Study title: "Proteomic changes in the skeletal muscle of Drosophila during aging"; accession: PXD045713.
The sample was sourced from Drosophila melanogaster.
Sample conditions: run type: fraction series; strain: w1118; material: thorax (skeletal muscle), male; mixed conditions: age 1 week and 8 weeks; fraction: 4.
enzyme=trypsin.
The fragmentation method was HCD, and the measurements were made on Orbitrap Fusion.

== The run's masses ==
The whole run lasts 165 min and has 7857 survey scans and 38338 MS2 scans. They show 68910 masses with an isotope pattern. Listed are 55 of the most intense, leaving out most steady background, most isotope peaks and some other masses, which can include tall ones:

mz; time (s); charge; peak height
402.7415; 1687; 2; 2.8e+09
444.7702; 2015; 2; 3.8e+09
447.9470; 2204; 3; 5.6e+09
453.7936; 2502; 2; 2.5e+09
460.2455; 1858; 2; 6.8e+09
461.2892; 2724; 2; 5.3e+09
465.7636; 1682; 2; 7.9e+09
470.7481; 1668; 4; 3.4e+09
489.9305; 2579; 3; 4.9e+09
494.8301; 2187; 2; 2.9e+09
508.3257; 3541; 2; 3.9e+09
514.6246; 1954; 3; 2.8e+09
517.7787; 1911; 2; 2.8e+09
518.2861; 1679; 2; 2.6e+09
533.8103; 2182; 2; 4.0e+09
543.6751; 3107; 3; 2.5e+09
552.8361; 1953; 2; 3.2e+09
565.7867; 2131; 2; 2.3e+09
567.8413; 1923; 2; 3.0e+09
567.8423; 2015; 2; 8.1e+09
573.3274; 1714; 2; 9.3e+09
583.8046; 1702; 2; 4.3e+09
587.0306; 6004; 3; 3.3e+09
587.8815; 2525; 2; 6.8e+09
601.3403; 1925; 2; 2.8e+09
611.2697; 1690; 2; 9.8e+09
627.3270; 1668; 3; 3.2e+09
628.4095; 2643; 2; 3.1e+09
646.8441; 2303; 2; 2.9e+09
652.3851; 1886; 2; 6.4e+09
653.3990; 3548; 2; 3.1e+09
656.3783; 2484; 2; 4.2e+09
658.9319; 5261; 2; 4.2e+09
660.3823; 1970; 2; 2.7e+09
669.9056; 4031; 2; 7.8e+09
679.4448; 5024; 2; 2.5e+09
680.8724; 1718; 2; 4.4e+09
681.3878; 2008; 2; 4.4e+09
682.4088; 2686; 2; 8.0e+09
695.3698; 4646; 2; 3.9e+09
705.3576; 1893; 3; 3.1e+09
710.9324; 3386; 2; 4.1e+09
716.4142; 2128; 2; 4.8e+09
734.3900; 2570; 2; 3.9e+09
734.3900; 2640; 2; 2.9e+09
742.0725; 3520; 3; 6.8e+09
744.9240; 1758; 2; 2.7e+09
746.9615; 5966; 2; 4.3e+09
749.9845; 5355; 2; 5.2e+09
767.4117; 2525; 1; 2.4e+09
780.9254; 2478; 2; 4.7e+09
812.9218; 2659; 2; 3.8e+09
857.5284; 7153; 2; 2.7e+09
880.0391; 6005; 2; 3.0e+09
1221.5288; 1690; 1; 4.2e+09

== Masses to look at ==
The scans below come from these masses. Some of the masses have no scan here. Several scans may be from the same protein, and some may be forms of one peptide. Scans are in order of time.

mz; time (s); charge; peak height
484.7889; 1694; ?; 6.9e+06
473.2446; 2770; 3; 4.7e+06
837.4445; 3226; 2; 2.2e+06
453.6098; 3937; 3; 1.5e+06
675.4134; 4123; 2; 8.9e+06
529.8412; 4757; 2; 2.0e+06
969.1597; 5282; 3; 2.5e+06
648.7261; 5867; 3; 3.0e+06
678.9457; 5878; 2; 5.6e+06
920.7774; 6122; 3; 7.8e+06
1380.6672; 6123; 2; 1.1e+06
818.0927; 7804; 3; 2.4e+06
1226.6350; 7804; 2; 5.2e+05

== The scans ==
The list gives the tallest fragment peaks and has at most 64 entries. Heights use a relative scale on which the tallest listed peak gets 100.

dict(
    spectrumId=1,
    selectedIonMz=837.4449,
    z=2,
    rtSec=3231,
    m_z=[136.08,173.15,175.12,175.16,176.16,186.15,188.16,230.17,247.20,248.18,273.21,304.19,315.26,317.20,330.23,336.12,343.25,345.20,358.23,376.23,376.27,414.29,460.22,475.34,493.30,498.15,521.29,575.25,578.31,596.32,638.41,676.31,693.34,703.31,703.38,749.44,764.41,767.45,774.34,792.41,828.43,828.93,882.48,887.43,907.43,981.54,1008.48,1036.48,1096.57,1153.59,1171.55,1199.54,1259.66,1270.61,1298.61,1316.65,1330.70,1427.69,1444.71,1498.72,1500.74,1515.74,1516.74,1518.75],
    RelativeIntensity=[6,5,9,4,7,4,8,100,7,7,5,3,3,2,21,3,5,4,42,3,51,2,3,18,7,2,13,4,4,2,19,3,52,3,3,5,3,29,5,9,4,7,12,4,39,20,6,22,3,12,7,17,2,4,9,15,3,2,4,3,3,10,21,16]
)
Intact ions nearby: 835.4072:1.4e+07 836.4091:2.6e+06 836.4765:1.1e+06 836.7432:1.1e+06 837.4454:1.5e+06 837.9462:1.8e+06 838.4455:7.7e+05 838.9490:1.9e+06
First choice: (tmt)-QYGDVDEYVK(tmt) [confident]
Protein: Dilute class unconventional myosin, isoform C (didum, A1Z6Z8)
Ion assignments:
m/z 136.08: Imm-Y
m/z 230.17: cleaved tag
m/z 330.23: a1
m/z 336.12: internal YGD
m/z 358.23: b1
m/z 376.27: y1
m/z 475.34: y2
m/z 493.30: a2
m/z 521.29: b2
m/z 578.31: b3
m/z 638.41: y3
m/z 676.31: b4-NH3
m/z 693.34: b4
m/z 749.44: y4-H2O
m/z 764.41: a5
m/z 767.45: y4
m/z 792.41: b5
m/z 828.43: parent-H2O++
m/z 828.93: parent-NH3++
m/z 882.48: y5
m/z 907.43: b6
m/z 981.54: y6
m/z 1008.48: a7
m/z 1036.48: b7
m/z 1096.57: y7
m/z 1153.59: y8
m/z 1171.55: a8
m/z 1199.54: b8
m/z 1270.61: a9
m/z 1298.61: b9
m/z 1316.65: y9

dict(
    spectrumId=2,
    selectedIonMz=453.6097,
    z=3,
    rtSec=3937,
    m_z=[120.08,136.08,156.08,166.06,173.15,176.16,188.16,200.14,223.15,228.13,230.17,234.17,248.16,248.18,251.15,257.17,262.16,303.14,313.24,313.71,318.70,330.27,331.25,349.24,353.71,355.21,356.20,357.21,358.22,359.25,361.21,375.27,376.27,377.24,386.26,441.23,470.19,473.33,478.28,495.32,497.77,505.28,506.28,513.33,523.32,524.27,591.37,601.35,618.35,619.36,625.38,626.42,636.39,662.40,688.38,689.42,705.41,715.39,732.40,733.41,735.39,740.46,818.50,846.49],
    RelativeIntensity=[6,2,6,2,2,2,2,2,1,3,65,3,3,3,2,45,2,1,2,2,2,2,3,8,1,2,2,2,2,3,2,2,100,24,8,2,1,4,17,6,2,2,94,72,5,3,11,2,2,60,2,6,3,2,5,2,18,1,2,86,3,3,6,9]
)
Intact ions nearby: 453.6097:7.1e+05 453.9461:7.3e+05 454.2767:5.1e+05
First choice: (tmt)-FELNIHK(tmt) [confident]
Protein: LD13895p (velo, Q9VRY4)
Ion assignments:
m/z 120.08: Imm-F
m/z 200.14: internal LN-CO
m/z 223.15: internal IH-CO
m/z 228.13: internal LN
m/z 230.17: cleaved tag
m/z 251.15: internal IH
m/z 257.17: y2++
m/z 313.71: y3++
m/z 349.24: a1
m/z 359.25: y1-NH3
m/z 376.27: y1
m/z 377.24: b1
m/z 478.28: a2
m/z 495.32: y2-H2O
m/z 506.28: b2
m/z 513.33: y2
m/z 591.37: a3
m/z 601.35: b3-H2O
m/z 619.36: b3
m/z 626.42: y3
m/z 705.41: a4
m/z 715.39: b4-H2O
m/z 733.41: b4
m/z 740.46: y4
m/z 818.50: a5
m/z 846.49: b5

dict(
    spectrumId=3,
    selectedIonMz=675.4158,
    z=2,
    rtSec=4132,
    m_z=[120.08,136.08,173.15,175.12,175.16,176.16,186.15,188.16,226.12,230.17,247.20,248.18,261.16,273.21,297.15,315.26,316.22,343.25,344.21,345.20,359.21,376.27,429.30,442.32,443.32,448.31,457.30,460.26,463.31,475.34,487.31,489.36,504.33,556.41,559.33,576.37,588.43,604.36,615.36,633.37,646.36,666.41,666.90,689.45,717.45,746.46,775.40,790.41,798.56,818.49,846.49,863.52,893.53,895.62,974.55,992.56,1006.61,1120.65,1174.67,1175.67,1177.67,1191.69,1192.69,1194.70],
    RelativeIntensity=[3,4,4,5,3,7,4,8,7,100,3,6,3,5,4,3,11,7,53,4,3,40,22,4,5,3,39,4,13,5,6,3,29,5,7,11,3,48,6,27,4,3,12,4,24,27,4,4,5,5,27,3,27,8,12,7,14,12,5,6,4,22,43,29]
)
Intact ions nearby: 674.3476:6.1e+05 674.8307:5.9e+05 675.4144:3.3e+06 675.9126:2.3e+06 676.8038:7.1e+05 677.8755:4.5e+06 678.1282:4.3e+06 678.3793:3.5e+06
First choice: (tmt)-NLFLEQK(tmt) [probable]
Protein: Golgin-245 (Golgin245, Q9W1R3)
Ion assignments:
m/z 120.08: Imm-F
m/z 230.17: cleaved tag
m/z 261.16: internal LF
m/z 316.22: a1
m/z 344.21: b1
m/z 376.27: y1
m/z 429.30: a2
m/z 457.30: b2
m/z 487.31: y2-NH3
m/z 504.33: y2
m/z 576.37: a3
m/z 604.36: b3
m/z 615.36: y3-H2O
m/z 633.37: y3
m/z 666.41: parent-H2O++
m/z 666.90: parent-NH3++
m/z 689.45: a4
m/z 717.45: b4
m/z 746.46: y4
m/z 818.49: a5
m/z 846.49: b5
m/z 893.53: y5
m/z 974.55: b6
m/z 1006.61: y6

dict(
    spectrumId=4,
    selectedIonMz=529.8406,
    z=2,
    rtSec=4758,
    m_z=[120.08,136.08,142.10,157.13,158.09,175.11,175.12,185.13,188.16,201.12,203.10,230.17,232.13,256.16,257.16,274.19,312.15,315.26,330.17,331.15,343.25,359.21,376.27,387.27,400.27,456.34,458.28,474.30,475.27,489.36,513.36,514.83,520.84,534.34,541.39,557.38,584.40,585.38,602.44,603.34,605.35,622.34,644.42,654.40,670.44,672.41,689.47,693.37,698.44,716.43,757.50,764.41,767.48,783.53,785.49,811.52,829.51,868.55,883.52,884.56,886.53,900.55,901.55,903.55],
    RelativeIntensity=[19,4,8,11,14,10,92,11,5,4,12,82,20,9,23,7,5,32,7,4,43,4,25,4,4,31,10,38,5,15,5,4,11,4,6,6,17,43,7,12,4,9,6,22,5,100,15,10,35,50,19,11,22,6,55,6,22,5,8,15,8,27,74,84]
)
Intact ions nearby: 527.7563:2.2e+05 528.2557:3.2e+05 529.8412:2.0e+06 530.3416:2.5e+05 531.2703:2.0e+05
First choice: (tmt)-ILESIVR [confident]
Protein: Importin-13 (cdm, Q9VEC5)
Ion assignments:
m/z 158.09: y1-NH3
m/z 175.12: y1
m/z 201.12: internal SI
m/z 230.17: cleaved tag
m/z 257.16: y2-NH3
m/z 274.19: y2
m/z 312.15: internal LES-H2O
m/z 315.26: a1
m/z 330.17: internal LES
m/z 343.25: b1
m/z 387.27: y3
m/z 456.34: b2
m/z 474.30: y4
m/z 520.84: parent-H2O++
m/z 557.38: a3
m/z 585.38: b3
m/z 603.34: y5
m/z 644.42: a4
m/z 654.40: b4-H2O
m/z 672.41: b4
m/z 716.43: y6
m/z 757.50: a5
m/z 767.48: b5-H2O
m/z 785.49: b5
m/z 884.56: b6

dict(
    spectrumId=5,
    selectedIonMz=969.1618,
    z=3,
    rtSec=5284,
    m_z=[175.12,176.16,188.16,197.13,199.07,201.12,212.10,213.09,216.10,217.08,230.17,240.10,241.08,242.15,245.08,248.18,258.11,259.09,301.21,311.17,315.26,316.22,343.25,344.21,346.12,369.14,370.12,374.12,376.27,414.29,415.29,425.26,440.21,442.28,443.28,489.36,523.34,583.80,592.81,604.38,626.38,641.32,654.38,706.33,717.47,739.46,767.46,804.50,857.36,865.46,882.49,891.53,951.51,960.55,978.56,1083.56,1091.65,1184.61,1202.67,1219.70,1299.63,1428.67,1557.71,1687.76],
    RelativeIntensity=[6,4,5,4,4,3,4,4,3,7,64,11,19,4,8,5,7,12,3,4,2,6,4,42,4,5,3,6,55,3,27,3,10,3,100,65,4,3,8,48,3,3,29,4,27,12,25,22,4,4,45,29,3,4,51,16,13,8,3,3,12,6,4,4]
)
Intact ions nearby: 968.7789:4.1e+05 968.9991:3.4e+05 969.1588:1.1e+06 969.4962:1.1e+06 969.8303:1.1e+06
First choice: (tmt)-NVPNLDSNTDEEEQLSSSIDLK(tmt) [confident]
Protein: Karyopherin alpha 3 (Kap-alpha3, O76522)
Ion assignments:
m/z 197.13: internal VP
m/z 199.07: internal TD-H2O
m/z 201.12: internal LS
m/z 212.10: internal PN
m/z 216.10: internal NT
m/z 217.08: internal TD
m/z 230.17: cleaved tag
m/z 240.10: internal EQ-H2O
m/z 241.08: internal EE-H2O
m/z 242.15: internal QL
m/z 245.08: internal DE
m/z 258.11: internal EQ
m/z 259.09: internal EE
m/z 311.17: internal VPN
m/z 316.22: a1
m/z 344.21: b1
m/z 346.12: internal TDE
m/z 374.12: internal DEE
m/z 376.27: y1
m/z 415.29: a2
m/z 440.21: internal PNLD
m/z 443.28: b2
m/z 489.36: y2
m/z 604.38: y3
m/z 626.38: a4
m/z 654.38: b4
m/z 717.47: y4
m/z 739.46: a5
m/z 767.46: b5
m/z 804.50: y5
m/z 865.46: b6-NH3
m/z 882.49: b6
m/z 891.53: y6
m/z 951.51: b7-H2O
m/z 960.55: y7-H2O
m/z 978.56: y7
m/z 1083.56: b8
m/z 1091.65: y8
m/z 1184.61: b9
m/z 1202.67: y9-NH3
m/z 1219.70: y9
m/z 1299.63: b10
m/z 1428.67: b11
m/z 1557.71: b12

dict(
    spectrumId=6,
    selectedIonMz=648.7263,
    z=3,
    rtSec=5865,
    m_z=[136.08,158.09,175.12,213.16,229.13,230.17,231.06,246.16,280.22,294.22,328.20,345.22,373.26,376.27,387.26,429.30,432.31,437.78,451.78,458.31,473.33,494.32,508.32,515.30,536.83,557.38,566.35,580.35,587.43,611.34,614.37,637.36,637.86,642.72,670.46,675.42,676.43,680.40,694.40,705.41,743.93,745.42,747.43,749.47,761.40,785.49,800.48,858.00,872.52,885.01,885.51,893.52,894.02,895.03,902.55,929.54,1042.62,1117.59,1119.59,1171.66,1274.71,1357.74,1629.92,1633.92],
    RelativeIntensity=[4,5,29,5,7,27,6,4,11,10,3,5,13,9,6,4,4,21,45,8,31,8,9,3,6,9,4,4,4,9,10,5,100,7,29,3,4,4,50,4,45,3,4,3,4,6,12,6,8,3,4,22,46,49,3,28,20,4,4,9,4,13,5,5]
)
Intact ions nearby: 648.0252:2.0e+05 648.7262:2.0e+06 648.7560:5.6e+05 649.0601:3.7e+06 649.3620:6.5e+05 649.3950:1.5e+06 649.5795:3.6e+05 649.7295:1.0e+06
First choice: (tmt)-K(tmt)WELGSDIVLVAR [confident]
Protein: Eukaryotic translation initiation factor 3 subunit D-1 (eIF3d1, Q9VCK0)
Ion assignments:
m/z 158.09: y1-NH3
m/z 175.12: y1
m/z 213.16: internal IV
m/z 229.13: y2-NH3
m/z 230.17: cleaved tag
m/z 246.16: y2
m/z 294.22: b1++
m/z 328.20: y3-NH3
m/z 345.22: y3
m/z 387.26: b2++
m/z 451.78: b3++
m/z 458.31: y4
m/z 508.32: b4++
m/z 536.83: b5++
m/z 557.38: y5
m/z 580.35: b6++
m/z 587.43: b1
m/z 637.86: b7++
m/z 642.72: parent-H2O+++
m/z 670.46: y6
m/z 694.40: b8++
m/z 743.93: b9++
m/z 785.49: y7
m/z 800.48: b10++
m/z 872.52: y8
m/z 885.51: b3-NH3
m/z 902.55: b3
m/z 929.54: y9
m/z 1042.62: y10
m/z 1171.66: y11
m/z 1274.71: b7
m/z 1357.74: y12

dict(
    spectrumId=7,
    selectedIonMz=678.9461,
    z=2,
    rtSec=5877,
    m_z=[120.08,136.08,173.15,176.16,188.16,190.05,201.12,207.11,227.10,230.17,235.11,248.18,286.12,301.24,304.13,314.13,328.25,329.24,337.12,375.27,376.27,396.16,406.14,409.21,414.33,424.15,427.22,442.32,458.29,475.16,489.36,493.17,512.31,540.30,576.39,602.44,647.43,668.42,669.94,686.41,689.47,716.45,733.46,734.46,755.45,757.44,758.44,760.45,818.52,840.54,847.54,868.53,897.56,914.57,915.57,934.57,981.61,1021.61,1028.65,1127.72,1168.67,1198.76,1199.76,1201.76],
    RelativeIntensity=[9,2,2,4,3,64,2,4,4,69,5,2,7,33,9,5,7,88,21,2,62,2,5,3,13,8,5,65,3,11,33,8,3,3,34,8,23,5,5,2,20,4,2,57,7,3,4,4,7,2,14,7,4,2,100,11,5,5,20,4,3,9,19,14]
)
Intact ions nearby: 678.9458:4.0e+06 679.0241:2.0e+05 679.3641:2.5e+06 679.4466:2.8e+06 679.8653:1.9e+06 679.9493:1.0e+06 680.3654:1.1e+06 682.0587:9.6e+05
First choice: (tmt)-VIPESLLK(tmt) [confident]
Protein: THO complex subunit 2 (tho2, E2QCS8)
Ion assignments:
m/z 201.12: internal SL
m/z 227.10: internal PE
m/z 230.17: cleaved tag
m/z 301.24: a1
m/z 314.13: internal PES
m/z 329.24: b1
m/z 376.27: y1
m/z 414.33: a2
m/z 427.22: internal IPES
m/z 442.32: b2
m/z 458.29: y6++
m/z 489.36: y2
m/z 540.30: internal PESLL
m/z 602.44: y3
m/z 668.42: b4
m/z 669.94: parent-H2O++
m/z 689.47: y4
m/z 755.45: b5
m/z 818.52: y5
m/z 840.54: a6
m/z 868.53: b6
m/z 897.56: y6-H2O
m/z 915.57: y6
m/z 981.61: b7
m/z 1028.65: y7

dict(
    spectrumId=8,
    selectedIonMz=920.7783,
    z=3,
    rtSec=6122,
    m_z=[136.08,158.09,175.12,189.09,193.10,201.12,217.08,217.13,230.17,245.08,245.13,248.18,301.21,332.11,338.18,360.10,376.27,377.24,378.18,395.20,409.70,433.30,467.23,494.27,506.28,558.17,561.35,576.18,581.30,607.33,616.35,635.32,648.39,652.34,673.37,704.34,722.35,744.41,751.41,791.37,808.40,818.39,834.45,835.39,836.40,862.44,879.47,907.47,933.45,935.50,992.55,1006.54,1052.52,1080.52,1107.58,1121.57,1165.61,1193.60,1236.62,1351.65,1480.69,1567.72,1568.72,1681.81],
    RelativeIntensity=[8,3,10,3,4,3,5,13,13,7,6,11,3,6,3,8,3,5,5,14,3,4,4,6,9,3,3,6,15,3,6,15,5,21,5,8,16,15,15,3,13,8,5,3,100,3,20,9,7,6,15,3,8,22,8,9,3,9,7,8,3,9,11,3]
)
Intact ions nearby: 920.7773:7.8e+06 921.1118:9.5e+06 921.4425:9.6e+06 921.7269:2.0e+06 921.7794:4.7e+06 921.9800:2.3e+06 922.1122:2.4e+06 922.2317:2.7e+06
First choice: (tmt)-FEESNPFISEDEDIQVASVGYR [confident]
Protein: Eukaryotic translation initiation factor 3 subunit D-1 (eIF3d1, Q9VCK0)
Ion assignments:
m/z 136.08: Imm-Y
m/z 158.09: y1-NH3
m/z 175.12: y1
m/z 189.09: internal ES-CO
m/z 201.12: internal IS
m/z 217.08: internal ES
m/z 217.13: internal PF-CO
m/z 230.17: cleaved tag
m/z 245.08: internal ED
m/z 245.13: internal PF
m/z 332.11: internal SED
m/z 338.18: y2
m/z 360.10: internal DED
m/z 377.24: b1
m/z 378.18: y3-NH3
m/z 395.20: y3
m/z 494.27: y4
m/z 506.28: b2
m/z 581.30: y5
m/z 607.33: a3
m/z 635.32: b3
m/z 652.34: y6
m/z 704.34: b4-H2O
m/z 722.35: b4
m/z 751.41: y7
m/z 808.40: a5
m/z 818.39: b5-H2O
m/z 836.40: b5
m/z 862.44: y8-NH3
m/z 879.47: y8
m/z 933.45: b6
m/z 992.55: y9
m/z 1052.52: a7
m/z 1080.52: b7
m/z 1107.58: y10
m/z 1165.61: a8
m/z 1193.60: b8
m/z 1236.62: y11
m/z 1351.65: y12
m/z 1480.69: y13
m/z 1567.72: y14
m/z 1568.72: y14 M+1

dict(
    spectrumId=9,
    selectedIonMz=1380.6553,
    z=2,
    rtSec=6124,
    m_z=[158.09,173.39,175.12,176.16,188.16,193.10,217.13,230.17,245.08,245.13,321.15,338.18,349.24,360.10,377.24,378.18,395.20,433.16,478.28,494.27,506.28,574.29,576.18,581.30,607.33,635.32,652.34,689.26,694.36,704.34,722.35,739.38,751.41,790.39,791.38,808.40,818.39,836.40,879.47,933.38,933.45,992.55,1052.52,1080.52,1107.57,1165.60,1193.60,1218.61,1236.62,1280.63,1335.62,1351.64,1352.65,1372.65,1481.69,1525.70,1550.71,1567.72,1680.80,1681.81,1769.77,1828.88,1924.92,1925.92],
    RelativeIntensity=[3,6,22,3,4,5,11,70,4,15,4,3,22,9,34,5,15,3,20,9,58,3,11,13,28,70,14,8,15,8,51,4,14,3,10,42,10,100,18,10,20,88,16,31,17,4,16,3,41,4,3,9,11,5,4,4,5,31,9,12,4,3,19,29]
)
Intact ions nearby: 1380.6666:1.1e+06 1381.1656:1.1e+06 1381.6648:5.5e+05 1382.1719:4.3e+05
Same neutral mass as scan 8, at another charge and at about the same time. The peaks in common include that scan's y6, y7, y8, y9, y10, y11, y12 and y14.
First choice: (tmt)-FEESNPFISEDEDIQVASVGYR [confident]
Protein: Eukaryotic translation initiation factor 3 subunit D-1 (eIF3d1, Q9VCK0)
Ion assignments:
m/z 158.09: y1-NH3
m/z 175.12: y1
m/z 217.13: internal PF-CO
m/z 230.17: cleaved tag
m/z 245.08: internal ED
m/z 245.13: internal PF
m/z 321.15: y2-NH3
m/z 338.18: y2
m/z 349.24: a1
m/z 360.10: internal DED
m/z 377.24: b1
m/z 378.18: y3-NH3
m/z 395.20: y3
m/z 478.28: a2
m/z 494.27: y4
m/z 506.28: b2
m/z 574.29: internal PFISE
m/z 581.30: y5
m/z 607.33: a3
m/z 635.32: b3
m/z 652.34: y6
m/z 694.36: a4
m/z 704.34: b4-H2O
m/z 722.35: b4
m/z 751.41: y7
m/z 808.40: a5
m/z 818.39: b5-H2O
m/z 836.40: b5
m/z 879.47: y8
m/z 933.45: b6
m/z 992.55: y9
m/z 1052.52: a7
m/z 1080.52: b7
m/z 1107.57: y10
m/z 1165.60: a8
m/z 1193.60: b8
m/z 1218.61: y11-H2O
m/z 1236.62: y11
m/z 1280.63: b9
m/z 1351.64: y12
m/z 1352.65: y12 M+1
m/z 1550.71: y14-NH3
m/z 1567.72: y14
m/z 1680.80: y15
m/z 1681.81: y15 M+1
m/z 1924.92: y17
m/z 1925.92: y17 M+1

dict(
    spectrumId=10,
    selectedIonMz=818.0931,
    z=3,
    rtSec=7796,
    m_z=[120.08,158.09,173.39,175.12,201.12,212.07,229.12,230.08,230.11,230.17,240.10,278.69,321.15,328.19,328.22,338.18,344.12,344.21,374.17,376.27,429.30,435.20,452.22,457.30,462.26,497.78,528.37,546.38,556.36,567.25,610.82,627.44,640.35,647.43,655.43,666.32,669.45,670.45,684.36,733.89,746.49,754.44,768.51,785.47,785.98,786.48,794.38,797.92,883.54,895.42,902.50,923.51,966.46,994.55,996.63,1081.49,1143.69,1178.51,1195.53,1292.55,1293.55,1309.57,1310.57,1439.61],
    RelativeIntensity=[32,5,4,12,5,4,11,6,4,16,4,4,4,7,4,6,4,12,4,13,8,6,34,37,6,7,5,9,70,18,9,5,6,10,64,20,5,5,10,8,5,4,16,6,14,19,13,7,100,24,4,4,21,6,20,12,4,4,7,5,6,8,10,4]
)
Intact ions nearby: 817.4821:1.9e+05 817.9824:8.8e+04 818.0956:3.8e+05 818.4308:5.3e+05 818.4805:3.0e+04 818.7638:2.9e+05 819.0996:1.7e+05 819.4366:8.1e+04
First choice: (tmt)-NLVVLDLFNNDATQVDNYR [confident]
Protein: Acidic leucine-rich nuclear phosphoprotein 32 family member A (Anp32a, Q9V895)
Ion assignments:
m/z 120.08: Imm-F
m/z 158.09: y1-NH3
m/z 175.12: y1
m/z 201.12: internal LD-CO
m/z 229.12: internal LD
m/z 230.08: internal ND
m/z 230.11: internal TQ
m/z 230.17: cleaved tag
m/z 321.15: y2-NH3
m/z 328.19: internal VLD
m/z 338.18: y2
m/z 344.12: internal NND
m/z 344.21: b1
m/z 429.30: a2
m/z 435.20: y3-NH3
m/z 452.22: y3
m/z 457.30: b2
m/z 528.37: a3
m/z 556.36: b3
m/z 567.25: y4
m/z 627.44: a4
m/z 655.43: b4
m/z 666.32: y5
m/z 768.51: b5
m/z 794.38: y6
m/z 883.54: b6
m/z 895.42: y7
m/z 966.46: y8
m/z 996.63: b7
m/z 1081.49: y9
m/z 1143.69: b8
m/z 1178.51: y10-NH3
m/z 1195.53: y10
m/z 1292.55: y11-NH3
m/z 1293.55: y11-NH3 M+1
m/z 1309.57: y11
m/z 1310.57: y11 M+1
m/z 1439.61: y12-NH3

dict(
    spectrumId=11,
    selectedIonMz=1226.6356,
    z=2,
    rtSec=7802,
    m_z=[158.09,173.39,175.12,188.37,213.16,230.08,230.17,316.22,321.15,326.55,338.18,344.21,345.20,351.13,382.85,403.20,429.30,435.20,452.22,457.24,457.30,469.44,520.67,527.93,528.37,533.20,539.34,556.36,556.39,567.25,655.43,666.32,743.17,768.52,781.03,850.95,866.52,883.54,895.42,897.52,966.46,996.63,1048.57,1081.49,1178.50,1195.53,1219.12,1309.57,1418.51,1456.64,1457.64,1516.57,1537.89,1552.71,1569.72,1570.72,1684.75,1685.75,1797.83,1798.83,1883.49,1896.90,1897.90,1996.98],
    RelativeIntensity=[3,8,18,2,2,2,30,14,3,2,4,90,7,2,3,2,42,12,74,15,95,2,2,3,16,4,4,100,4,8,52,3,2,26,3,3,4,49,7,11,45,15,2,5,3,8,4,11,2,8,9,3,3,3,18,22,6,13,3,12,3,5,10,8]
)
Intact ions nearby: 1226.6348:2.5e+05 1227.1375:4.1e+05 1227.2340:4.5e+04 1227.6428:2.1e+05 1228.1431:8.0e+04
The same neutral mass as scan 10, at another charge and at about the same time. Recurring here: scan 10's y3, y4, y5, y7, y8, y9, y10 and y11.
First choice: (tmt)-NLVVLDLFNNDATQVDNYR [confident]
Protein: Acidic leucine-rich nuclear phosphoprotein 32 family member A (Anp32a, Q9V895)
Ion assignments:
m/z 158.09: y1-NH3
m/z 175.12: y1
m/z 213.16: internal LV
m/z 230.08: internal ND
m/z 230.17: cleaved tag
m/z 316.22: a1
m/z 321.15: y2-NH3
m/z 338.18: y2
m/z 344.21: b1
m/z 429.30: a2
m/z 435.20: y3-NH3
m/z 452.22: y3
m/z 457.30: b2
m/z 528.37: a3
m/z 539.34: b3-NH3
m/z 556.36: b3
m/z 567.25: y4
m/z 655.43: b4
m/z 666.32: y5
m/z 768.52: b5
m/z 866.52: b6-NH3
m/z 883.54: b6
m/z 895.42: y7
m/z 966.46: y8
m/z 996.63: b7
m/z 1081.49: y9
m/z 1178.50: y10-NH3
m/z 1195.53: y10
m/z 1309.57: y11
m/z 1456.64: y12
m/z 1457.64: y12 M+1
m/z 1552.71: y13-NH3
m/z 1569.72: y13
m/z 1570.72: y13 M+1
m/z 1684.75: y14
m/z 1797.83: y15
m/z 1896.90: y16
m/z 1897.90: y16 M+1

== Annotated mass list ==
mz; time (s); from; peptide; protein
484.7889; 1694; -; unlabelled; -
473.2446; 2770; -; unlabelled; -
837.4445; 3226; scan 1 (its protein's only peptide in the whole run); (tmt)-QYGDVDEYVK(tmt); didum (rests on one peptide)
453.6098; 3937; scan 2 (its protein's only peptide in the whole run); (tmt)-FELNIHK(tmt); velo (rests on one peptide)
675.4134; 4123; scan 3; (tmt)-NLFLEQK(tmt); Golgin245
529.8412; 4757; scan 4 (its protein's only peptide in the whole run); (tmt)-ILESIVR; cdm (rests on one peptide)
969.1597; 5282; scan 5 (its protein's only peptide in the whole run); (tmt)-NVPNLDSNTDEEEQLSSSIDLK(tmt); Kap-alpha3 (rests on one peptide)
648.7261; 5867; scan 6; (tmt)-K(tmt)WELGSDIVLVAR; eIF3d1
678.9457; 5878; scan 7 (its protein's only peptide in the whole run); (tmt)-VIPESLLK(tmt); tho2 (rests on one peptide)
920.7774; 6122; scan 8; (tmt)-FEESNPFISEDEDIQVASVGYR; eIF3d1
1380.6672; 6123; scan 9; (tmt)-FEESNPFISEDEDIQVASVGYR; eIF3d1
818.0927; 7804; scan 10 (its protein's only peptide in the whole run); (tmt)-NLVVLDLFNNDATQVDNYR; Anp32a (rests on one peptide)
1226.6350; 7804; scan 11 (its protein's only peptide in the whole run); (tmt)-NLVVLDLFNNDATQVDNYR; Anp32a (rests on one peptide)

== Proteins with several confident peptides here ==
- Scans 6, 8 and 9: 2 peptides of Eukaryotic translation initiation factor 3 subunit D-1 (eIF3d1, Q9VCK0). These scans cover residues 345-366 and 369-381 of its 560 residues.